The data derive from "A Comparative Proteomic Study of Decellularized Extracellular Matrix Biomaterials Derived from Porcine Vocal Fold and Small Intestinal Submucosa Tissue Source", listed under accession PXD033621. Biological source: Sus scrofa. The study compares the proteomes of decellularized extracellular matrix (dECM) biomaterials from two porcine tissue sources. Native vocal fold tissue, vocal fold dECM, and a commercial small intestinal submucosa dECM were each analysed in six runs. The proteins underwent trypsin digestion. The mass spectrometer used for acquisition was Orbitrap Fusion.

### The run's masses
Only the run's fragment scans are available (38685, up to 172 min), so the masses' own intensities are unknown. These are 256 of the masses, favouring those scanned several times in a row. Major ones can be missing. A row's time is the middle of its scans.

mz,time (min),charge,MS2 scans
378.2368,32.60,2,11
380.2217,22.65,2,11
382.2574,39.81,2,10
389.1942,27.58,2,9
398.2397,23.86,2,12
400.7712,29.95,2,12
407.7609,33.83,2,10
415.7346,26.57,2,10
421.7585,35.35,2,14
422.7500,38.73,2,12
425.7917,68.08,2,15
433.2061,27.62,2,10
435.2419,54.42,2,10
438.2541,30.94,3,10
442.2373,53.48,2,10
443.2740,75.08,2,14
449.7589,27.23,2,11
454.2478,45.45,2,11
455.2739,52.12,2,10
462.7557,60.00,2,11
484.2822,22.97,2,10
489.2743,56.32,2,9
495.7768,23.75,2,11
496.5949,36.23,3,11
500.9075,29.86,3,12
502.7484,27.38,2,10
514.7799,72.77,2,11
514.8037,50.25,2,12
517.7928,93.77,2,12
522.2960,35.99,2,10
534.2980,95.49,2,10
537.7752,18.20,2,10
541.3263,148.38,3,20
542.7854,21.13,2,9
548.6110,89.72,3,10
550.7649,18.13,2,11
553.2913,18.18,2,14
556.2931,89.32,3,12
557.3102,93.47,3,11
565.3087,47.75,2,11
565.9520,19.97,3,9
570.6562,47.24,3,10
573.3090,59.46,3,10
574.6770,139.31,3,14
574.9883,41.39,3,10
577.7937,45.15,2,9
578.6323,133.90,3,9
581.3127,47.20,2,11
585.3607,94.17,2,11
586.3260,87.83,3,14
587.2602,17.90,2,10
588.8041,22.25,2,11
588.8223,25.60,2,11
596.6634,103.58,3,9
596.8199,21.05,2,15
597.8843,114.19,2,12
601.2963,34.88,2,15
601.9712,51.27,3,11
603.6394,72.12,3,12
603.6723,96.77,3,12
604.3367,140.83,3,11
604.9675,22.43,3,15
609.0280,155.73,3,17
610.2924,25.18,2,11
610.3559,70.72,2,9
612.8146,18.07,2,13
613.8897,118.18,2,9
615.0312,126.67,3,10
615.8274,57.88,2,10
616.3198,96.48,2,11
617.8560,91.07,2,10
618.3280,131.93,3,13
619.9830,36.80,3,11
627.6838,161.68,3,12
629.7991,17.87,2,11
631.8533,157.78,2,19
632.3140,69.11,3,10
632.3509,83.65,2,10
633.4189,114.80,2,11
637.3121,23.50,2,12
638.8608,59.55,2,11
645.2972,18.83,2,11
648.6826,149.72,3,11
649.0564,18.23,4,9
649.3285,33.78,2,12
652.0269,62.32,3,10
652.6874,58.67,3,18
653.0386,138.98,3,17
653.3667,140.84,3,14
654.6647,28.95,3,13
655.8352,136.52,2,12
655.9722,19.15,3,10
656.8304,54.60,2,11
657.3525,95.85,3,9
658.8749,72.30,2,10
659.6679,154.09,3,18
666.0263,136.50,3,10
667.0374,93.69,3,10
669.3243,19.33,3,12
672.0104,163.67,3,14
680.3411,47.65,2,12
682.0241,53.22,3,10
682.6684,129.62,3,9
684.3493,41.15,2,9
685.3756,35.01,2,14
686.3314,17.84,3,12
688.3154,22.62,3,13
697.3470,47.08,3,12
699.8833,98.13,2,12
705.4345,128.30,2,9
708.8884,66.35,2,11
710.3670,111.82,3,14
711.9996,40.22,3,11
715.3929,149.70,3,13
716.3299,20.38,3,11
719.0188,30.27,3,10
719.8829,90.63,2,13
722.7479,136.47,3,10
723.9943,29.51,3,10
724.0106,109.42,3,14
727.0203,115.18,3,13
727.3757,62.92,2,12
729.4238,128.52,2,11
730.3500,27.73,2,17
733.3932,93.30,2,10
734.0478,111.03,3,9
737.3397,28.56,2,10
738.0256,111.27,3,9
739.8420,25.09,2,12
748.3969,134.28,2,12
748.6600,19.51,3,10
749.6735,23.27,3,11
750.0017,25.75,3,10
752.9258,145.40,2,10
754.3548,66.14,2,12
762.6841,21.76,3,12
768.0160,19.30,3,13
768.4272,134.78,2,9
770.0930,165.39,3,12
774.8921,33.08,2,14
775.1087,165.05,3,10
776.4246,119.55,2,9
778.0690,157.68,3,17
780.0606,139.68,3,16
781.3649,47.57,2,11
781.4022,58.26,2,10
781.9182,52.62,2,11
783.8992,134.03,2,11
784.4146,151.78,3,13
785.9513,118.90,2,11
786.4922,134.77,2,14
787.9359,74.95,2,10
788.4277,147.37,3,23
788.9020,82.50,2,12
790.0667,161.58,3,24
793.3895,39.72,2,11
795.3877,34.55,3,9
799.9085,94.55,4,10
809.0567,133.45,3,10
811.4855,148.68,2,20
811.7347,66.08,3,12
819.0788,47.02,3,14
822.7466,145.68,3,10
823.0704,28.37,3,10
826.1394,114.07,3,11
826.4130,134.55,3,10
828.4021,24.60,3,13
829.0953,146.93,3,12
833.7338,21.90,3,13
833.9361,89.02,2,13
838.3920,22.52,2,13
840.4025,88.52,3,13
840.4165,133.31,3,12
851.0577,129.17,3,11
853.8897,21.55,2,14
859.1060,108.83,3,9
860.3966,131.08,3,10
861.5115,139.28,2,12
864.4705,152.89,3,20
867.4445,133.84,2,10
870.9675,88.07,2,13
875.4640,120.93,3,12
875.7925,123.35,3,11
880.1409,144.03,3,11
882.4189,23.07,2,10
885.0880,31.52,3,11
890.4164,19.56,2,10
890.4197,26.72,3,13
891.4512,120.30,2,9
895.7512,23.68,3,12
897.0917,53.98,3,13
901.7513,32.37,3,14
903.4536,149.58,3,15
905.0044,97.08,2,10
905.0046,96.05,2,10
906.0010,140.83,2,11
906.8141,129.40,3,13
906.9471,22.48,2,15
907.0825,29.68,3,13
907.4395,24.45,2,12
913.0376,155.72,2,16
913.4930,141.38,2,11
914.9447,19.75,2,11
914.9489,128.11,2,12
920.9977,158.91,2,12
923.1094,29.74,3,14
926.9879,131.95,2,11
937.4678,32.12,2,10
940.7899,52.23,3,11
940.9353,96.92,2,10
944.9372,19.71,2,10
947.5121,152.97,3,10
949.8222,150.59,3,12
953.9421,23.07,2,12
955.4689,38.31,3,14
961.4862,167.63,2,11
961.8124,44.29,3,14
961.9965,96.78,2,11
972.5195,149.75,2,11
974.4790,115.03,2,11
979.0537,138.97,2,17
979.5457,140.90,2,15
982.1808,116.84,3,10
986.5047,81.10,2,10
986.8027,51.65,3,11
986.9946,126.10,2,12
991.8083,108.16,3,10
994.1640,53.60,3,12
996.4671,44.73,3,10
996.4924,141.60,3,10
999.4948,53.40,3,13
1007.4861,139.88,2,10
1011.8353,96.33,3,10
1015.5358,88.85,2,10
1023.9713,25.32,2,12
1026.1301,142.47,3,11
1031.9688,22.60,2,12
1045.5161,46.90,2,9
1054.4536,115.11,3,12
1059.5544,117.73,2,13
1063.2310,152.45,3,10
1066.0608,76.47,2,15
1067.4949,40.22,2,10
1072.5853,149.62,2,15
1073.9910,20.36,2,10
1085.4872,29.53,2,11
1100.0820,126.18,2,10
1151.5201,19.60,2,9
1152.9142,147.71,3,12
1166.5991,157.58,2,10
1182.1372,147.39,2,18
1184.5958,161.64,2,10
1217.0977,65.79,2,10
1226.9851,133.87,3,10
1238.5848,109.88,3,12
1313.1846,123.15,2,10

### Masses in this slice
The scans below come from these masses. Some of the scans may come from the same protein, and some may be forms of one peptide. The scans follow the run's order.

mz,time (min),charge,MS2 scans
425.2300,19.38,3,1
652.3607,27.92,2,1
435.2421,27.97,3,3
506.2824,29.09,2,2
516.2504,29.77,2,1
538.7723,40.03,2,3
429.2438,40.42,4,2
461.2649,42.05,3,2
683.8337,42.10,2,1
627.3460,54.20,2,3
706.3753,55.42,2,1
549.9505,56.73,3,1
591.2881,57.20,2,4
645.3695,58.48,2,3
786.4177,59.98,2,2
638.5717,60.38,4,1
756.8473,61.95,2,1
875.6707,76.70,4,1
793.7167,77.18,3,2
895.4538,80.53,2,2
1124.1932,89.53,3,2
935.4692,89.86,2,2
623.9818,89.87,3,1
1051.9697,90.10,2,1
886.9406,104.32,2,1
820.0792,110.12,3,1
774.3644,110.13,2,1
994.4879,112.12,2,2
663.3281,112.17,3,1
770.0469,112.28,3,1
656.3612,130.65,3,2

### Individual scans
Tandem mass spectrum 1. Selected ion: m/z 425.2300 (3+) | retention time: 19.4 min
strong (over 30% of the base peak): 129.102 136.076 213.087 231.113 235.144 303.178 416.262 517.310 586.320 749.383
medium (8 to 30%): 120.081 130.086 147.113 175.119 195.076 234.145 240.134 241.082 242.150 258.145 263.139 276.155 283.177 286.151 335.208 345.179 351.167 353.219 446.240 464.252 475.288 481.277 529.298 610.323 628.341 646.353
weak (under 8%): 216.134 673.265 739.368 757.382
What it could be:
1. EKLQEETLQR (firm, 99%)
From: Vimentin (VIM, P02543)
Assigned peaks: 175.119 = y1+ | 240.134 = b2-H2O+ | 258.145 = b2+ | 286.151 = y2-NH3+ | 303.178 = y2+ | 353.219 = b3-H2O+ | 416.262 = y3+ | 481.277 = b4-H2O+ | 517.310 = y4+ | 610.323 = b5-H2O+ | 646.353 = y5+ | 739.368 = b6-H2O+

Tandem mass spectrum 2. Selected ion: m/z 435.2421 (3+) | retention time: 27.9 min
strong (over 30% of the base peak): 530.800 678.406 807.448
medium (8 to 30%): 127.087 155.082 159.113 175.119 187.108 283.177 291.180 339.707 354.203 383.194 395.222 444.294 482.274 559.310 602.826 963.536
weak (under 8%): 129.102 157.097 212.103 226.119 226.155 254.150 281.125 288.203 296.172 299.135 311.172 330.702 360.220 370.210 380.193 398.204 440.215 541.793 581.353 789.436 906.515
What it could be:
1. VSGPGVEPHGVLR (firm, 99%)
From: Filamin-C isoform b (A0A480U5F8)
Assigned peaks: 127.087 = internal-GP-CO | 129.102 = internal-GV-CO | 155.082 = internal-GP | 157.097 = internal-GV | 159.113 = a2+ | 175.119 = y1+ | 187.108 = b2+ | 212.103 = internal-GPG | 226.119 = b3-H2O+ | 254.150 = internal-PGV | 288.203 = y2+ | 291.180 = y5++ | 299.135 = internal-SGPG | 311.172 = internal-GPGV | 339.707 = y6++ | 354.203 = y10+++ | 370.210 = a5+ | 380.193 = b5-H2O+ | 383.194 = internal-PGVE | 395.222 = y7-H2O++ | 398.204 = b5+ | 444.294 = y4+ | 482.274 = y9++ | 530.800 = y10++ | 559.310 = y11++ | 581.353 = y5+ | 602.826 = y12++ | 678.406 = y6+ | 789.436 = y7-H2O+ | 807.448 = y7+ | 906.515 = y8+ | 963.536 = y9+

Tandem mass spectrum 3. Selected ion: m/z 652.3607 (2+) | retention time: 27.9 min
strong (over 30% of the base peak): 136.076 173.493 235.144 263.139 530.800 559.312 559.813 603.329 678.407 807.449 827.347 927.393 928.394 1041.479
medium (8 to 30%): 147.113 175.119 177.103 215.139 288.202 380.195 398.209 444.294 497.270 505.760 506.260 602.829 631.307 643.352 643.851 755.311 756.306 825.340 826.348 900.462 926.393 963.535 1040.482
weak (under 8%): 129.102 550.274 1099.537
Same neutral mass as scan 2, in a different charge state and at about the same time. The peaks in common include that scan's y2+, y4+, y6+, y7+, y9+, y10++, y11++ and y12++.
What it could be:
1. VSGPGVEPHGVLR (firm, 99%)
From: Filamin-C isoform b (A0A480U5F8)
Assigned peaks: 175.119 = y1+ | 288.202 = y2+ | 380.195 = b5-H2O+ | 398.209 = b5+ | 444.294 = y4+ | 497.270 = b6+ | 530.800 = y10++ | 559.312 = y11++ | 559.813 = y11++ M+1 | 602.829 = y12++ | 603.329 = y12++ M+1 | 643.352 = prec-H2O++ | 643.851 = prec-NH3++ | 678.407 = y6+ | 807.449 = y7+ | 963.535 = y9+

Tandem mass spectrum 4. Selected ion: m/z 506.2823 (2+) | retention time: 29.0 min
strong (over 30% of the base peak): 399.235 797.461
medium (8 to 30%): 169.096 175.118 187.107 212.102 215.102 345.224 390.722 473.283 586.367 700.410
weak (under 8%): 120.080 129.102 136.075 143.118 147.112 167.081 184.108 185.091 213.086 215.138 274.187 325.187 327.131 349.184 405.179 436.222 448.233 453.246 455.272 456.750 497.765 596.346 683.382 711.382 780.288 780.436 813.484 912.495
What it could be:
1. VDPNIQAVR (firm, 99%)
From: Keratin, type II cytoskeletal 8 (A0A480KAI2) (or a close relative)
Assigned peaks: 175.118 = y1+ | 184.108 = internal-PN-CO | 185.091 = internal-DP-CO | 187.107 = a2+ | 212.102 = internal-PN | 213.086 = internal-DP | 215.102 = b2+ | 274.187 = y2+ | 325.187 = internal-PNI | 327.131 = internal-DPN | 345.224 = y3+ | 390.722 = y7-NH3++ | 399.235 = y7++ | 448.233 = y8-NH3++ | 453.246 = internal-PNIQ | 455.272 = y4-H2O+ | 456.750 = y8++ | 473.283 = y4+ | 497.765 = prec-NH3++ | 586.367 = y5+ | 683.382 = y6-NH3+ | 700.410 = y6+ | 780.436 = y7-NH3+ | 797.461 = y7+ | 912.495 = y8+

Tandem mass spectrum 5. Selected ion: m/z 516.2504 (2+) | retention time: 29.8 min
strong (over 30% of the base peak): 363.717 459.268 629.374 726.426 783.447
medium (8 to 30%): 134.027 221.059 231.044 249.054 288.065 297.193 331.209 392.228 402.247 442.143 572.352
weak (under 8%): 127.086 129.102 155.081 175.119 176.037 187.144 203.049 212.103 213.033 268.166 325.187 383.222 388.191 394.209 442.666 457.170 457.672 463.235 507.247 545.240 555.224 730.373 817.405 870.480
What it could be:
1. C[Carboxymethyl]SGPGLGAGVR (firm, 99%)
From: Filamin-C isoform b (A0A480U5F8)
Assigned peaks: 127.086 = internal-GP-CO | 134.027 = a1+ | 155.081 = internal-GP | 175.119 = y1+ | 212.103 = internal-GPG | 221.059 = a2+ | 231.044 = b2-H2O+ | 249.054 = b2+ | 268.166 = internal-PGL | 288.065 = b3-H2O+ | 325.187 = internal-GPGL | 331.209 = y3+ | 363.717 = y8++ | 392.228 = y9++ | 402.247 = y4+ | 442.143 = b5-H2O+ | 459.268 = y5+ | 507.247 = prec-H2O++ | 555.224 = b6-H2O+ | 572.352 = y6+ | 629.374 = y7+ | 726.426 = y8+ | 783.447 = y9+ | 870.480 = y10+

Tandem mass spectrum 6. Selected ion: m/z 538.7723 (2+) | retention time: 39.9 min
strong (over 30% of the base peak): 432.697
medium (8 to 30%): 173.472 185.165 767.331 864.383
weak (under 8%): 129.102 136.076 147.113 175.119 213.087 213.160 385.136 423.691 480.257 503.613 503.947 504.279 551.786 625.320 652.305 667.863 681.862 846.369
What it could be:
1. VIPN[Deamidated]GDGTFR (firm, 99%)
From: Filamin-C isoform b (A0A480U5F8)
Assigned peaks: 175.119 = y1+ | 185.165 = a2+ | 213.087 = internal-PN[Deamidated] | 213.160 = b2+ | 385.136 = internal-PN[Deamidated]GD | 423.691 = y8-H2O++ | 432.697 = y8++ | 480.257 = y4+ | 652.305 = y6+ | 767.331 = y7+ | 846.369 = y8-H2O+ | 864.383 = y8+

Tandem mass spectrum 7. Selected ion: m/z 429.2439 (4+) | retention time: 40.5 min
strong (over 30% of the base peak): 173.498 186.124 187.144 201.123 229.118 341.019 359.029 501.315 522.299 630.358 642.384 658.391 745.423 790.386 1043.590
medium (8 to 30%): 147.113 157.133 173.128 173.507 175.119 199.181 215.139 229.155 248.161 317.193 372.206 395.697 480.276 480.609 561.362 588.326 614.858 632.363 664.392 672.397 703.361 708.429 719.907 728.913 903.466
What it could be:
1. TGVEVGKPTHFTVLTK (firm, 99%)
From: Filamin-C isoform b (A0A480U5F8)
Assigned peaks: 147.113 = y1+ | 248.161 = y2+ | 522.299 = y9++ | 561.362 = y5+ | 614.858 = y11++ | 664.392 = y12++ | 708.429 = y6+ | 719.907 = y13-H2O++ | 728.913 = y13++ | 1043.590 = y9+

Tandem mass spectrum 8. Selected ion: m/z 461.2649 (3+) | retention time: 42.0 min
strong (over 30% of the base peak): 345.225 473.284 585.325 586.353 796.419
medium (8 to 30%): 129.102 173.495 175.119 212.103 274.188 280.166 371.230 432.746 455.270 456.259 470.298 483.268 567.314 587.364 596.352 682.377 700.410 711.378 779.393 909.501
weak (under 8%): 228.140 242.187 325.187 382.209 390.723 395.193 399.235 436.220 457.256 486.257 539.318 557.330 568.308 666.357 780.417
Against scan 4, this peptide measures about 370.22 Da heavier. Shared peaks include scan 4's y1+, y2+, y3+, y4+, y6+ and y7++. Shifted by that mass: that scan's b2+ to 585.325 (b5+ here).
What it could be:
1. KLEVDPNIQAVR (firm, 99%)
From: Keratin, type II cytoskeletal 8 (A0A480KAI2) (or a close relative)
Assigned peaks: 175.119 = y1+ | 212.103 = internal-PN | 242.187 = b2+ | 274.188 = y2+ | 325.187 = internal-PNI | 345.225 = y3+ | 371.230 = b3+ | 390.723 = y7-NH3++ | 399.235 = y7++ | 455.270 = y4-H2O+ | 456.259 = y4-NH3+ | 470.298 = b4+ | 473.284 = y4+ | 557.330 = a5+ | 567.314 = b5-H2O+ | 585.325 = b5+ | 682.377 = b6+ | 700.410 = y6+ | 779.393 = b7-NH3+ | 796.419 = b7+ | 909.501 = b8+

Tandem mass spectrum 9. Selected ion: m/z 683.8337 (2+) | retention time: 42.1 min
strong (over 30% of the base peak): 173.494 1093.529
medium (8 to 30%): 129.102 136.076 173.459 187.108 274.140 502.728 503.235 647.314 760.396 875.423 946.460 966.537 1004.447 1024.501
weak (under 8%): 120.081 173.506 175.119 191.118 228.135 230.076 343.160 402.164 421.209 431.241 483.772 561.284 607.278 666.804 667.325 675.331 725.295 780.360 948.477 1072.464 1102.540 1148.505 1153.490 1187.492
What it could be:
1. SK[Carboxymethyl]FADLSEAANR (fair, 75%)
From: Vimentin (VIM, P02543), if the peptide is right
Assigned peaks: 120.081 = Imm-F | 175.119 = y1+ | 274.140 = b2+ | 421.209 = b3+ | 431.241 = y4+ | 607.278 = b5+ | 647.314 = y6+ | 760.396 = y7+ | 875.423 = y8+ | 946.460 = y9+ | 1093.529 = y10+

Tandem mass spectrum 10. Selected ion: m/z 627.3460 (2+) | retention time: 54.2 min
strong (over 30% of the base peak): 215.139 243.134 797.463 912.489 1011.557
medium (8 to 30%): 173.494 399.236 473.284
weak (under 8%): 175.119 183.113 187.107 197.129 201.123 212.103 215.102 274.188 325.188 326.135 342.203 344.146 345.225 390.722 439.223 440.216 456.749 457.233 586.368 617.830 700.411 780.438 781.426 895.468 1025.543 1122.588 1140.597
Relative to scan 8, the neutral mass is about 128.10 Da lighter. Shared peaks include scan 8's y1+, y2+, y3+, y4+, y6+ and y7++. Shifted by that mass: scan 8's b3+ to 243.134 (b2+ here), b4+ to 342.203 (b3+ here), b5+ to 457.233 (b4+ here).
What it could be:
1. LEVDPNIQAVR (firm, 99%)
From: Keratin, type II cytoskeletal 8 (A0A480KAI2) (or a close relative)
Assigned peaks: 175.119 = y1+ | 187.107 = internal-VD-CO | 212.103 = internal-PN | 215.102 = internal-VD | 215.139 = a2+ | 243.134 = b2+ | 274.188 = y2+ | 325.188 = internal-PNI | 326.135 = internal-EVD-H2O | 342.203 = b3+ | 344.146 = internal-EVD | 345.225 = y3+ | 390.722 = y7-NH3++ | 399.236 = y7++ | 439.223 = b4-H2O+ | 440.216 = internal-DPNI | 456.749 = y8++ | 457.233 = b4+ | 473.284 = y4+ | 586.368 = y5+ | 700.411 = y6+ | 780.438 = y7-NH3+ | 797.463 = y7+ | 895.468 = y8-NH3+ | 912.489 = y8+ | 1011.557 = y9+ | 1122.588 = y10-H2O+ | 1140.597 = y10+

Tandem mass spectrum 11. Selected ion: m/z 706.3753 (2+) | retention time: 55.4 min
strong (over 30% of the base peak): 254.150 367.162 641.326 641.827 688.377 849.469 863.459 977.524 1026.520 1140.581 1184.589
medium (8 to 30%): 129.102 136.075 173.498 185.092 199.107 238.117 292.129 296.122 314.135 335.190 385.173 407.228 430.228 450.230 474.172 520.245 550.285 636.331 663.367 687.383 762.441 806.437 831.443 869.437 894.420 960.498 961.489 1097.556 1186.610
What it could be:
1. ASIYQSVITNTSK (firm, 99%)
From: Flavin-containing monooxygenase (A0A8D1QH68)
Assigned peaks: 129.102 = y1-H2O+ | 136.075 = Imm-Y | 254.150 = b3-H2O+ | 335.190 = y3+ | 430.228 = internal-ITNT | 550.285 = y5+ | 663.367 = y6+ | 762.441 = y7+ | 831.443 = y8-H2O+ | 849.469 = y8+ | 960.498 = y9-NH3+ | 977.524 = y9+ | 1140.581 = y10+

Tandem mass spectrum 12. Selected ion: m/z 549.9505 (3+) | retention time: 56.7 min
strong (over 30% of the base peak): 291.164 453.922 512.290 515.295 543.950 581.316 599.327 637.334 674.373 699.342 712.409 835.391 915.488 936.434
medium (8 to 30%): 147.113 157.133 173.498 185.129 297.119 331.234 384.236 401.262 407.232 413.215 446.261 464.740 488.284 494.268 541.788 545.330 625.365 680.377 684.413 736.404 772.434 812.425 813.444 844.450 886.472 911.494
What it could be:
1. RQVQSLTC[Carboxymethyl]EVDALK (firm, 99%)
From: Vimentin (VIM, P02543)
Assigned peaks: 147.113 = y1+ | 157.133 = internal-AL-CO | 185.129 = internal-AL | 291.164 = b5-H2O++ | 331.234 = y3+ | 384.236 = b3+ | 407.232 = b7++ | 446.261 = y4+ | 512.290 = b4+ | 543.950 = prec-H2O+++ | 545.330 = y5+ | 581.316 = b5-H2O+ | 599.327 = b5+ | 674.373 = y6+ | 684.413 = a6+ | 712.409 = b6+ | 835.391 = y7+ | 936.434 = y8+

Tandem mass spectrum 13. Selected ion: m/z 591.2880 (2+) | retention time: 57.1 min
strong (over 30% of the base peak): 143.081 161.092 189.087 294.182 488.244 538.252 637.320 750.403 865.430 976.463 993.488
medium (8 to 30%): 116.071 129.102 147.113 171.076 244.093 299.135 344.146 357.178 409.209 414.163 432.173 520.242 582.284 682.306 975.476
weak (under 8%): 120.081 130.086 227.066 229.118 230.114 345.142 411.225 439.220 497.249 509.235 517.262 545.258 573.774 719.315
What it could be:
1. STQDIVEDFK (firm, 99%)
From: Keratin, type II cytoskeletal 7 (A0A4X1WC36) (or a close relative)
Assigned peaks: 120.081 = Imm-F | 129.102 = y1-H2O+ | 130.086 = y1-NH3+ | 147.113 = y1+ | 161.092 = a2+ | 171.076 = b2-H2O+ | 189.087 = b2+ | 229.118 = internal-DI | 230.114 = internal-TQ | 244.093 = internal-QD | 294.182 = y2+ | 299.135 = b3-H2O+ | 344.146 = internal-VED | 345.142 = internal-TQD | 357.178 = internal-QDI | 409.209 = y3+ | 414.163 = b4-H2O+ | 432.173 = b4+ | 488.244 = y8-H2O++ | 497.249 = y8++ | 517.262 = a5+ | 520.242 = y4-H2O+ | 538.252 = y4+ | 545.258 = b5+ | 582.284 = prec-H2O++ | 637.320 = y5+ | 750.403 = y6+ | 865.430 = y7+ | 975.476 = y8-H2O+ | 976.463 = y8-NH3+ | 993.488 = y8+

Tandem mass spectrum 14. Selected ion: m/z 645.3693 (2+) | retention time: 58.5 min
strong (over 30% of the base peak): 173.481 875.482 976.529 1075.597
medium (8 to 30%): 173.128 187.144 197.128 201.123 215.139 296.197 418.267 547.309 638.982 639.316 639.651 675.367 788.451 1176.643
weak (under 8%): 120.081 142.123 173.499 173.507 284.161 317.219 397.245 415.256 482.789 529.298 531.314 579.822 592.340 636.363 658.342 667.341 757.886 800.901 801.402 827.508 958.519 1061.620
What it could be:
1. LTVTSLQETGLK (firm, 99%)
From: Filamin-C isoform b (A0A480U5F8)
Assigned peaks: 173.128 = internal-TV-CO | 187.144 = a2+ | 197.128 = b2-H2O+ | 201.123 = internal-TV | 215.139 = b2+ | 296.197 = b3-H2O+ | 317.219 = y3+ | 397.245 = b4-H2O+ | 415.256 = b4+ | 418.267 = y4+ | 529.298 = y5-H2O+ | 547.309 = y5+ | 579.822 = y11-H2O++ | 636.363 = prec-H2O++ | 658.342 = y6-NH3+ | 675.367 = y6+ | 788.451 = y7+ | 875.482 = y8+ | 958.519 = y9-H2O+ | 976.529 = y9+ | 1075.597 = y10+ | 1176.643 = y11+

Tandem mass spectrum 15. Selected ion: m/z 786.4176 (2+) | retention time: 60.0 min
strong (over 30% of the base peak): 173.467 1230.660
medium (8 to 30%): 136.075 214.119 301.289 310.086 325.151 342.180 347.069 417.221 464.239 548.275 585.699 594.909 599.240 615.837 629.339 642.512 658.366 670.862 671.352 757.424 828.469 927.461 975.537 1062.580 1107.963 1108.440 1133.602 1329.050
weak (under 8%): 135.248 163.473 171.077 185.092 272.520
What it could be:
1. VNQPASFAVQLNGAR (firm, 99%)
From: Filamin-C isoform b (A0A480U5F8)
Assigned peaks: 214.119 = b2+ | 325.151 = b3-NH3+ | 342.180 = b3+ | 417.221 = y4+ | 615.837 = y12++ | 658.366 = y6+ | 670.862 = y13-H2O++ | 671.352 = y13-NH3++ | 757.424 = y7+ | 828.469 = y8+ | 975.537 = y9+ | 1062.580 = y10+ | 1133.602 = y11+ | 1230.660 = y12+

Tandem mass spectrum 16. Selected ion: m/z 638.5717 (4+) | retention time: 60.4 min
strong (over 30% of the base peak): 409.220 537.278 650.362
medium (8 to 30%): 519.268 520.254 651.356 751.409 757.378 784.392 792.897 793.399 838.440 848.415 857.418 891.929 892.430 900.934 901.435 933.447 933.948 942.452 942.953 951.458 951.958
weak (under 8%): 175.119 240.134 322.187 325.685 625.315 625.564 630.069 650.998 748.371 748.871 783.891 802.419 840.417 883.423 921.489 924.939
What it could be:
1. EKLQEETLQREEAESTLQSFR (good, 90%)
From: Vimentin (VIM, P02543)
Assigned peaks: 175.119 = y1+ | 240.134 = b2-H2O+ | 322.187 = y2+ | 325.685 = y5++ | 409.220 = y3+ | 519.268 = y4-H2O+ | 520.254 = y4-NH3+ | 537.278 = y4+ | 650.362 = y5+ | 748.371 = b12-H2O++ | 748.871 = b12-NH3++ | 751.409 = y6+ | 757.378 = b6+ | 783.891 = b13-H2O++ | 784.392 = b13-H2O++ M+1 | 792.897 = b13++ | 793.399 = b13++ M+1 | 838.440 = y7+ | 840.417 = b7-H2O+ | 848.415 = b14-H2O++ | 857.418 = b14++ | 891.929 = b15-H2O++ | 892.430 = b15-H2O++ M+1 | 900.934 = b15++ | 901.435 = b15++ M+1 | 942.452 = b16-H2O++ | 942.953 = b16-NH3++ | 951.458 = b16++ | 951.958 = b16++ M+1

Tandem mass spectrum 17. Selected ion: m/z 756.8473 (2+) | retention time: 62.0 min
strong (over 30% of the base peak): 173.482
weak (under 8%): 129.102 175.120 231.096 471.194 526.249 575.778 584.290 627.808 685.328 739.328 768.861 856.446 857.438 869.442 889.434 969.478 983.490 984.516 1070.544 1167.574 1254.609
What it could be:
1. EESPSNLATLC[Carboxymethyl]YK (firm, 99%)
From: HID1 protein (A0A8D0MUK9)
Assigned peaks: 129.102 = y1-H2O+ | 231.096 = a2+ | 471.194 = y3+ | 575.778 = y10-NH3++ | 584.290 = y10++ | 627.808 = y11++ | 685.328 = y5+ | 739.328 = b7-H2O+ | 869.442 = y7+ | 983.490 = y8+ | 1167.574 = y10+ | 1254.609 = y11+

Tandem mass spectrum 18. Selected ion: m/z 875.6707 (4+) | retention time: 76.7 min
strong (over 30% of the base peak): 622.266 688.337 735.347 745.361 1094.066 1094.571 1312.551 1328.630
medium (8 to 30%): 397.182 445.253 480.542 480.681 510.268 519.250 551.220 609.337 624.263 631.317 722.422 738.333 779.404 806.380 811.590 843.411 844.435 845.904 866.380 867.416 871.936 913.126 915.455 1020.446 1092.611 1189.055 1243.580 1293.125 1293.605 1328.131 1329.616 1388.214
What it could be:
1. KC[Carboxymethyl]FSIDNPGYEPEVVAVHPGGETVAVGGADGNVR isolated at M+1 (good, 90%)
From: WD repeat-containing protein 1 (WDR1, A0A4X1SGI0)
Assigned peaks: 445.253 = y4+ | 631.317 = y6+ | 688.337 = y7+ | 745.361 = y8+ | 844.435 = y9+ | 866.380 = b7+ | 915.455 = y10+ | 1020.446 = b9+ | 1094.066 = y23++ | 1094.571 = y23++ M+1 | 1312.551 = b11+ | 1328.131 = b25++ | 1328.630 = b25++ M+1

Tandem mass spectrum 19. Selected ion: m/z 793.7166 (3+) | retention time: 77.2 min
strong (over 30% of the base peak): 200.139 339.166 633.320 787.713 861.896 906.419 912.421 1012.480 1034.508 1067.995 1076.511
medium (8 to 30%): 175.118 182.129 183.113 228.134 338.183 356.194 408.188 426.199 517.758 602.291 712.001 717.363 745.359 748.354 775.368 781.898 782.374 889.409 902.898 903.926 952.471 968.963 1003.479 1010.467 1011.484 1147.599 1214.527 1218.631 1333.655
What it could be:
1. QVQSLTC[Carboxymethyl]EVDALKGTN[Deamidated]ESLER (firm, 99%)
From: Vimentin (VIM, P02543)
Assigned peaks: 175.118 = y1+ | 200.139 = a2+ | 228.134 = b2+ | 338.183 = b3-H2O+ | 339.166 = b3-NH3+ | 356.194 = b3+ | 426.199 = b4-NH3+ | 517.758 = y9++ | 633.320 = y5+ | 748.354 = y6+ | 787.713 = prec-H2O+++ | 861.896 = y15++ | 906.419 = y8+ | 912.421 = y16++ | 968.963 = y17++ | 1003.479 = y18-H2O++ | 1012.480 = y18++ | 1034.508 = y9+ | 1067.995 = y19-NH3++ | 1076.511 = y19++ | 1147.599 = y10+ | 1214.527 = b11-H2O+ | 1218.631 = y11+ | 1333.655 = y12+

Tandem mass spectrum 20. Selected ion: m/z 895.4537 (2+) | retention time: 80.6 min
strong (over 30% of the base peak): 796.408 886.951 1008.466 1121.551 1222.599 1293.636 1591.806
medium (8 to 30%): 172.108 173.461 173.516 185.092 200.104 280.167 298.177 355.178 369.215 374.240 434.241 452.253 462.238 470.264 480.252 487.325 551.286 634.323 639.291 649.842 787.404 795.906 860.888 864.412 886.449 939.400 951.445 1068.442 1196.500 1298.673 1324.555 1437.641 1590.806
What it could be:
1. QAPSIATIGSTC[Carboxymethyl]DLNLK (firm, 99%)
From: Filamin-C isoform b (A0A480U5F8)
Assigned peaks: 172.108 = a2+ | 185.092 = internal-PS | 200.104 = b2+ | 280.167 = internal-PSI-H2O | 298.177 = internal-PSI | 369.215 = internal-APSI | 374.240 = y3+ | 470.264 = internal-PSIAT | 487.325 = y4+ | 551.286 = b6-NH3+ | 795.906 = y15++ | 796.408 = y15++ M+1 | 864.412 = y7+ | 886.449 = prec-H2O++ | 886.951 = prec-H2O++ M+1 | 951.445 = y8+ | 1008.466 = y9+ | 1121.551 = y10+ | 1222.599 = y11+ | 1293.636 = y12+ | 1590.806 = y15+ | 1591.806 = y15+ M+1

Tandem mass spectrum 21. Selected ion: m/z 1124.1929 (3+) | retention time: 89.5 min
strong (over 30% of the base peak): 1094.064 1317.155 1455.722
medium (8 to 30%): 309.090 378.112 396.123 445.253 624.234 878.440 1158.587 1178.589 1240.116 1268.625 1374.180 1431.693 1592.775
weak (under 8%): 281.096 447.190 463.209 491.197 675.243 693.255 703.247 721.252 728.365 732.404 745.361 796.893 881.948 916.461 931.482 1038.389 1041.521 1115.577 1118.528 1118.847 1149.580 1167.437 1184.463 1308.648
What it could be:
1. C[Carboxymethyl]FSIDNPGYEPEVVAVHPGGETVAVGGADGNVR (firm, 99%)
From: WD repeat-containing protein 1 (WDR1, A0A4X1SGI0)
Assigned peaks: 281.096 = a2+ | 309.090 = b2+ | 378.112 = b3-H2O+ | 396.123 = b3+ | 445.253 = y4+ | 447.190 = internal-PGYE | 491.197 = b4-H2O+ | 624.234 = b5+ | 721.252 = b6-NH3+ | 728.365 = y16++ | 745.361 = y8+ | 796.893 = y17++ | 881.948 = y19++ | 931.482 = y20++ | 1038.389 = b9-NH3+ | 1094.064 = y23++ | 1115.577 = y12+ | 1118.528 = prec-NH3+++ | 1149.580 = y24-H2O++ | 1158.587 = y24++ | 1167.437 = b10-NH3+ | 1184.463 = b10+ | 1240.116 = y25++ | 1268.625 = y26++ | 1308.648 = y27-NH3++ | 1317.155 = y27++ | 1374.180 = y28++ | 1431.693 = y29++ | 1455.722 = y16+ | 1592.775 = y17+

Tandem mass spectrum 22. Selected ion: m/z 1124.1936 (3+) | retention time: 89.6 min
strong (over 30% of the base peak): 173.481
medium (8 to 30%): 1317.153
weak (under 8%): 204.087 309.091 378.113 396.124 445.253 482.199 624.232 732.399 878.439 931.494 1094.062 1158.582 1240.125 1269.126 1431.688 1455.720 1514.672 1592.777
The same precursor as scan 21 and at about the same time. The peaks in common include scan 21's y4+, y16+, y17+, y23++, y24++, y25++, y27++ and y29++.
What it could be:
1. C[Carboxymethyl]FSIDNPGYEPEVVAVHPGGETVAVGGADGNVR (good, 90%)
From: WD repeat-containing protein 1 (WDR1, A0A4X1SGI0)
Assigned peaks: 309.091 = b2+ | 378.113 = b3-H2O+ | 396.124 = b3+ | 445.253 = y4+ | 624.232 = b5+ | 1094.062 = y23++ | 1158.582 = y24++ | 1240.125 = y25++ | 1317.153 = y27++ | 1431.688 = y29++ | 1455.720 = y16+ | 1592.777 = y17+

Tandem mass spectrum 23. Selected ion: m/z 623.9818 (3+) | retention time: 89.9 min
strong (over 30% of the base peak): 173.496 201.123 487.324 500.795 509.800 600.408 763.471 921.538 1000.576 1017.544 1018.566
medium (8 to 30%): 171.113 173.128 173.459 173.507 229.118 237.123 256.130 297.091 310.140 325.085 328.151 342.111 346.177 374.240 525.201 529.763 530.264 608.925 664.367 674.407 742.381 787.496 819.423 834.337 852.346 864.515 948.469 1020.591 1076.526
What it could be:
1. VTYC[Carboxymethyl]PTEPGTYIINIK (firm, 99%)
From: Filamin-C isoform b (A0A480U5F8)
Assigned peaks: 173.128 = a2+ | 201.123 = b2+ | 256.130 = internal-PGT | 297.091 = internal-YC[Carboxymethyl]-CO | 310.140 = internal-PTE-H2O | 325.085 = internal-YC[Carboxymethyl] | 328.151 = internal-PTE | 346.177 = b3-H2O+ | 374.240 = y3+ | 487.324 = y4+ | 500.795 = y9-H2O++ | 509.800 = y9++ | 525.201 = b4+ | 600.408 = y5+ | 664.367 = y12-H2O++ | 763.471 = y6+ | 834.337 = b7-H2O+ | 852.346 = b7+ | 864.515 = y7+ | 921.538 = y8+ | 1000.576 = y9-H2O+

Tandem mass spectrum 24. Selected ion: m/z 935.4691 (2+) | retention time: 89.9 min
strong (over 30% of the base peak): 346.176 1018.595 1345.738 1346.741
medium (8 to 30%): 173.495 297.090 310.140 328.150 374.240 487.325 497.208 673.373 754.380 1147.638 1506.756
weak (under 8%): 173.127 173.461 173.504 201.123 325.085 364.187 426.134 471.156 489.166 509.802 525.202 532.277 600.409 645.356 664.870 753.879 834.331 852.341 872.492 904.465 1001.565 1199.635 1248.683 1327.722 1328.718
The same neutral mass as scan 23, at another charge and at about the same time. The peaks in common include that scan's b2+, b4+, b7+, y3+, y4+, y5+ and y9++.
What it could be:
1. VTYC[Carboxymethyl]PTEPGTYIINIK (firm, 99%)
From: Filamin-C isoform b (A0A480U5F8)
Assigned peaks: 173.127 = a2+ | 201.123 = b2+ | 297.090 = internal-YC[Carboxymethyl]-CO | 310.140 = internal-PTE-H2O | 325.085 = internal-YC[Carboxymethyl] | 328.150 = internal-PTE | 346.176 = b3-H2O+ | 364.187 = b3+ | 374.240 = y3+ | 426.134 = internal-TYC[Carboxymethyl] | 487.325 = y4+ | 489.166 = internal-C[Carboxymethyl]PTE | 497.208 = a4+ | 509.802 = y9++ | 525.202 = b4+ | 532.277 = internal-PGTYI | 600.409 = y5+ | 673.373 = y12++ | 753.879 = y13++ | 754.380 = y13++ M+1 | 834.331 = b7-H2O+ | 852.341 = b7+ | 1001.565 = y9-NH3+ | 1018.595 = y9+ | 1147.638 = y10+ | 1248.683 = y11+ | 1327.722 = y12-H2O+ | 1328.718 = y12-NH3+ | 1345.738 = y12+ | 1346.741 = y12+ M+1 | 1506.756 = y13+

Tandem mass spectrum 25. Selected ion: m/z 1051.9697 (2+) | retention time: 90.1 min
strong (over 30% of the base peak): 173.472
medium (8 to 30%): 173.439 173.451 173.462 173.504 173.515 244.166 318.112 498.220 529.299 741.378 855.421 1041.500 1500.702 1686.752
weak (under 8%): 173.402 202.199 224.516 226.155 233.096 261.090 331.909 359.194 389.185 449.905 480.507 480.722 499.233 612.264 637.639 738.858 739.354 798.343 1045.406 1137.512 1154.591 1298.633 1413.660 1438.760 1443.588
What it could be:
1. C[Carboxymethyl]VGVGESDGSIWNPDGIDPK (firm, 99%)
From: Glutamate dehydrogenase 1, mitochondrial (GLUD1, P42174)
Assigned peaks: 226.155 = y2-H2O+ | 233.096 = a2+ | 244.166 = y2+ | 261.090 = b2+ | 318.112 = b3+ | 359.194 = y3+ | 498.220 = internal-PDGID | 529.299 = y5+ | 741.378 = y7+ | 855.421 = y8+ | 1041.500 = y9+ | 1154.591 = y10+ | 1298.633 = y12+ | 1413.660 = y13+ | 1500.702 = y14+ | 1686.752 = y16+

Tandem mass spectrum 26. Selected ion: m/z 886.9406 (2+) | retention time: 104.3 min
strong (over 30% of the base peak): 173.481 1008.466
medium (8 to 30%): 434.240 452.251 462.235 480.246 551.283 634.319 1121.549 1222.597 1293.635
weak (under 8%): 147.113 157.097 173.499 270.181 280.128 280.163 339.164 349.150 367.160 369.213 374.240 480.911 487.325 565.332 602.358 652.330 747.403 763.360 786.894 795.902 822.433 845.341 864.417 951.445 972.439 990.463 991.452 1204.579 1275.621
Compared with scan 20, the neutral mass is about 17.03 Da lighter. The peaks in common include that scan's y4+, y7+, y8+, y9+, y10+, y11+, y12+ and y15++.
What it could be:
1. [Gln->pyro-Glu]-QAPSIATIGSTC[Carboxymethyl]DLNLK (firm, 99%)
From: Filamin-C isoform b (A0A480U5F8)
Assigned peaks: 147.113 = y1+ | 280.128 = b3+ | 339.164 = a4+ | 349.150 = b4-H2O+ | 367.160 = b4+ | 369.213 = internal-APSI | 374.240 = y3+ | 452.251 = a5+ | 462.235 = b5-H2O+ | 480.246 = b5+ | 487.325 = y4+ | 551.283 = b6+ | 634.319 = b7-H2O+ | 652.330 = b7+ | 747.403 = b8-H2O+ | 763.360 = y6+ | 786.894 = y15-H2O++ | 795.902 = y15++ | 822.433 = b9+ | 864.417 = y7+ | 951.445 = y8+ | 990.463 = y9-H2O+ | 1008.466 = y9+ | 1121.549 = y10+ | 1204.579 = y11-H2O+ | 1222.597 = y11+ | 1275.621 = y12-H2O+ | 1293.635 = y12+

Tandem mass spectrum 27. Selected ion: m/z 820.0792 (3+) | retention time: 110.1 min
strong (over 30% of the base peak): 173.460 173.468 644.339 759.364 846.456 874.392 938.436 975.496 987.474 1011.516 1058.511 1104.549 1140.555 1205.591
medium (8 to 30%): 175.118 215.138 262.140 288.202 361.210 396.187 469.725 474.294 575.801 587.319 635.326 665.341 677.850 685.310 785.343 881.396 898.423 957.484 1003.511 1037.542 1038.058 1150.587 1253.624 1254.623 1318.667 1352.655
What it could be:
1. GSSTDVHTLLEITEESDAVLVDK (firm, 99%)
From: Caveolae associated protein 1 (A0A8D1CV09)
Assigned peaks: 262.140 = y2+ | 361.210 = y3+ | 474.294 = y4+ | 677.850 = b13++ | 785.343 = b8+ | 846.456 = y8+ | 898.423 = b9+ | 957.484 = y9-H2O+ | 975.496 = y9+ | 1011.516 = b10+ | 1104.549 = y10+ | 1140.555 = b11+ | 1205.591 = y11+ | 1253.624 = b12+ | 1254.623 = b12+ M+1 | 1318.667 = y12+

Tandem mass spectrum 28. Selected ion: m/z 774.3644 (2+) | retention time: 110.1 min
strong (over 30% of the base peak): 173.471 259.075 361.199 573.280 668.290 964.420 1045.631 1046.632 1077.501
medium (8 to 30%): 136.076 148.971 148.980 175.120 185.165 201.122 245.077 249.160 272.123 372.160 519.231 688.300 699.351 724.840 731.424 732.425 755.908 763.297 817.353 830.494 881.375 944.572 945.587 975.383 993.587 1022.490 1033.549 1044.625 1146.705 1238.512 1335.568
What it could be:
1. VLPC[Carboxymethyl]IFEDPDWR (firm, 99%)
From: HID1 protein (A0A8D0MUK9)
Assigned peaks: 175.120 = y1+ | 185.165 = a2+ | 245.077 = internal-ED | 259.075 = internal-PC[Carboxymethyl] | 361.199 = y2+ | 372.160 = internal-LPC[Carboxymethyl] | 519.231 = internal-PC[Carboxymethyl]IF | 573.280 = y4+ | 668.290 = y10++ | 688.300 = y5+ | 724.840 = y11++ | 763.297 = internal-PC[Carboxymethyl]IFED | 817.353 = y6+ | 964.420 = y7+ | 1077.501 = y8+ | 1238.512 = y9+ | 1335.568 = y10+

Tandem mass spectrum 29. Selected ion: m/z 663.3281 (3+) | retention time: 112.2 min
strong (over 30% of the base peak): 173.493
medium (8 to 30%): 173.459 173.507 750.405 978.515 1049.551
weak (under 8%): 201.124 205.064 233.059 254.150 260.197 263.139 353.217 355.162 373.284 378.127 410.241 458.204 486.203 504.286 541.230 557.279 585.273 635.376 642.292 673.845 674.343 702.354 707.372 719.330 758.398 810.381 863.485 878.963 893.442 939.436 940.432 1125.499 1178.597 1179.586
What it could be:
1. C[Carboxymethyl]APGVVGPAEADIDFDIIK (firm, 99%)
From: Filamin-C isoform b (A0A480U5F8)
Assigned peaks: 205.064 = a2+ | 233.059 = b2+ | 254.150 = internal-PGV | 260.197 = y2+ | 353.217 = internal-PGVV | 355.162 = internal-GPAE | 373.284 = y3+ | 378.127 = internal-DFD | 410.241 = internal-PGVVG | 458.204 = a5+ | 486.203 = b5+ | 557.279 = a6+ | 585.273 = b6+ | 635.376 = y5+ | 642.292 = b7+ | 673.845 = y12++ | 674.343 = y12++ M+1 | 702.354 = y13++ | 750.405 = y6+ | 810.381 = b9+ | 863.485 = y7+ | 978.515 = y8+ | 1049.551 = y9+ | 1125.499 = b12+ | 1178.597 = y10+

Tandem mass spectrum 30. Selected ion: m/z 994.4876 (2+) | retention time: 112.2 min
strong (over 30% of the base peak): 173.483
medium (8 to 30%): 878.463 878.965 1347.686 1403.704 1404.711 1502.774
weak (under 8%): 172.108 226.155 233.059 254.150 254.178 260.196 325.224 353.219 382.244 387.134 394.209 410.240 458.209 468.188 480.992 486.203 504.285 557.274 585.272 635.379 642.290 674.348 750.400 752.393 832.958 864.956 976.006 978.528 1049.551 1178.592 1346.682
The same neutral mass as scan 29, at another charge and at about the same time. The peaks in common include that scan's b5+, b6+, b7+, y2+, y5+, y6+, y9+ and y10+.
What it could be:
1. C[Carboxymethyl]APGVVGPAEADIDFDIIK (firm, 99%)
From: Filamin-C isoform b (A0A480U5F8)
Assigned peaks: 233.059 = b2+ | 254.150 = internal-PGV | 260.196 = y2+ | 353.219 = internal-PGVV | 387.134 = b4+ | 410.240 = internal-PGVVG | 458.209 = a5+ | 468.188 = b5-H2O+ | 486.203 = b5+ | 557.274 = a6+ | 585.272 = b6+ | 635.379 = y5+ | 642.290 = b7+ | 750.400 = y6+ | 878.463 = y17++ | 878.965 = y17++ M+1 | 1049.551 = y9+ | 1178.592 = y10+ | 1346.682 = y12+ | 1347.686 = y12+ M+1 | 1403.704 = y13+ | 1404.711 = y13+ M+1 | 1502.774 = y14+

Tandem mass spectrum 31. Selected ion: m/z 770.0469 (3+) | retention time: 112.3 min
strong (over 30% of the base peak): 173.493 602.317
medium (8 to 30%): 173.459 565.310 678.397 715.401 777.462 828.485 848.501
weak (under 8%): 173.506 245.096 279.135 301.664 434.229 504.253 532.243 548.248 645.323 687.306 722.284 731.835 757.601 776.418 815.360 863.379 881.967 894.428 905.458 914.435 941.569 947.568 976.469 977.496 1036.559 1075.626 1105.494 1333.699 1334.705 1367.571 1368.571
What it could be:
1. IYEGSILEADC[Carboxymethyl]DILIPAASEK (good, 90%)
From: Glutamate dehydrogenase 1, mitochondrial (GLUD1, P42174)
Assigned peaks: 301.664 = y6++ | 434.229 = y4+ | 532.243 = b5-H2O+ | 602.317 = y6+ | 645.323 = b6-H2O+ | 715.401 = y7+ | 776.418 = b7+ | 828.485 = y8+ | 905.458 = b8+ | 941.569 = y9+ | 1367.571 = b12+ | 1368.571 = b12+ M+1
Probably co-isolated: QGQYAPM[Oxidation]AIEEQVAVIYAGVR (3+, m/z 770.39): 548.248 = b5+ | 565.310 = y5+ | 678.397 = y6+ | 777.462 = y7+ | 848.501 = y8+ | 863.379 = b8+ | 947.568 = y9+ | 1075.626 = y10+ | 1105.494 = b10+

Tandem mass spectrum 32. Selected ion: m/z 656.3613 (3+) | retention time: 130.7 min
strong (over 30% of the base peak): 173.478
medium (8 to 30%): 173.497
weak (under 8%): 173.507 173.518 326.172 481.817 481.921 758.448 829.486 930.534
What it could be:
1. DPLVLEEQLTADEILIR (good, 90%)
From: Glutaryl-CoA dehydrogenase, mitochondrial (GCDH, P81140)
Assigned peaks: 326.172 = b3+ | 758.448 = y6+ | 829.486 = y7+ | 930.534 = y8+

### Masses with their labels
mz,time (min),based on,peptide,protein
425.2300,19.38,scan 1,EKLQEETLQR,VIM
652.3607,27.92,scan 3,VSGPGVEPHGVLR,Filamin-C isoform b (A0A480U5F8)
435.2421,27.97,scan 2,VSGPGVEPHGVLR,Filamin-C isoform b (A0A480U5F8)
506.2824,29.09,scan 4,VDPNIQAVR,"Keratin, type II cytoskeletal 8 (A0A480KAI2) (or a close relative)"
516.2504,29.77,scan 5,C[Carboxymethyl]SGPGLGAGVR,Filamin-C isoform b (A0A480U5F8)
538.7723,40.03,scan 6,VIPN[Deamidated]GDGTFR,Filamin-C isoform b (A0A480U5F8)
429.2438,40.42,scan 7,TGVEVGKPTHFTVLTK,Filamin-C isoform b (A0A480U5F8)
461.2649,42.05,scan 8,KLEVDPNIQAVR,"Keratin, type II cytoskeletal 8 (A0A480KAI2) (or a close relative)"
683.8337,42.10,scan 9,SK[Carboxymethyl]FADLSEAANR (uncertain),"VIM, if the peptide is right"
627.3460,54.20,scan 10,LEVDPNIQAVR,"Keratin, type II cytoskeletal 8 (A0A480KAI2) (or a close relative)"
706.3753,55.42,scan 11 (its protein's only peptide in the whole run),ASIYQSVITNTSK,Flavin-containing monooxygenase (A0A8D1QH68) (rests on one peptide)
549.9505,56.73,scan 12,RQVQSLTC[Carboxymethyl]EVDALK,VIM
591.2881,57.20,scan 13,STQDIVEDFK,"Keratin, type II cytoskeletal 7 (A0A4X1WC36) (or a close relative)"
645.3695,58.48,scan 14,LTVTSLQETGLK,Filamin-C isoform b (A0A480U5F8)
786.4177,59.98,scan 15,VNQPASFAVQLNGAR,Filamin-C isoform b (A0A480U5F8)
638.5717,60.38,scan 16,EKLQEETLQREEAESTLQSFR,VIM
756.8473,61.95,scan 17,EESPSNLATLC[Carboxymethyl]YK,HID1 protein (A0A8D0MUK9)
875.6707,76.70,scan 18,KC[Carboxymethyl]FSIDNPGYEPEVVAVHPGGETVAVGGADGNVR isolated at M+1,WDR1
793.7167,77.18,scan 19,QVQSLTC[Carboxymethyl]EVDALKGTN[Deamidated]ESLER,VIM
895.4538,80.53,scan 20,QAPSIATIGSTC[Carboxymethyl]DLNLK,Filamin-C isoform b (A0A480U5F8)
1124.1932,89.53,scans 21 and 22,C[Carboxymethyl]FSIDNPGYEPEVVAVHPGGETVAVGGADGNVR,WDR1
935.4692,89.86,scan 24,VTYC[Carboxymethyl]PTEPGTYIINIK,Filamin-C isoform b (A0A480U5F8)
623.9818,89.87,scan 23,VTYC[Carboxymethyl]PTEPGTYIINIK,Filamin-C isoform b (A0A480U5F8)
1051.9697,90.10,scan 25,C[Carboxymethyl]VGVGESDGSIWNPDGIDPK,GLUD1
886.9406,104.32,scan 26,[Gln->pyro-Glu]-QAPSIATIGSTC[Carboxymethyl]DLNLK,Filamin-C isoform b (A0A480U5F8)
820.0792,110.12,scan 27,GSSTDVHTLLEITEESDAVLVDK,Caveolae associated protein 1 (A0A8D1CV09)
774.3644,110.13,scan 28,VLPC[Carboxymethyl]IFEDPDWR,HID1 protein (A0A8D0MUK9)
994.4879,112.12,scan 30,C[Carboxymethyl]APGVVGPAEADIDFDIIK,Filamin-C isoform b (A0A480U5F8)
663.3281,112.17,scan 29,C[Carboxymethyl]APGVVGPAEADIDFDIIK,Filamin-C isoform b (A0A480U5F8)
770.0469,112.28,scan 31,IYEGSILEADC[Carboxymethyl]DILIPAASEK,GLUD1
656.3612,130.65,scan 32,DPLVLEEQLTADEILIR,GCDH

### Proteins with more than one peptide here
- Scans 1, 12, 16 and 19: 4 peptides of Vimentin (VIM, P02543). These scans cover residues 187-207 and 321-342 of its 466 residues. Scan 9 may belong here too.
- Scans 2, 3, 5, 6, 7, 14, 15, 20, 23, 24, 26, 29 and 30: 9 peptides of Filamin-C isoform b (A0A480U5F8). These scans cover residues 719-728, 806-824, 881-896, 1256-1268, 1449-1459, 2066-2081, 2111-2127 and 2379-2405 of its 2693 residues.
- Scans 4, 8 and 10: 3 peptides of Keratin, type II cytoskeletal 8 (A0A480KAI2). These scans cover residues 120-131 of its 524 residues.
- Scans 17 and 28: 2 peptides of HID1 protein (A0A8D0MUK9). These scans cover residues 38-50 and 82-93 of its 763 residues.
- Scans 18, 21 and 22: 2 peptides of WD repeat-containing protein 1 (WDR1, A0A4X1SGI0). These scans cover residues 437-470 of its 606 residues.
- Scans 25 and 31: 2 peptides of Glutamate dehydrogenase 1, mitochondrial (GLUD1, P42174). These scans cover residues 327-346 and 366-386 of its 558 residues.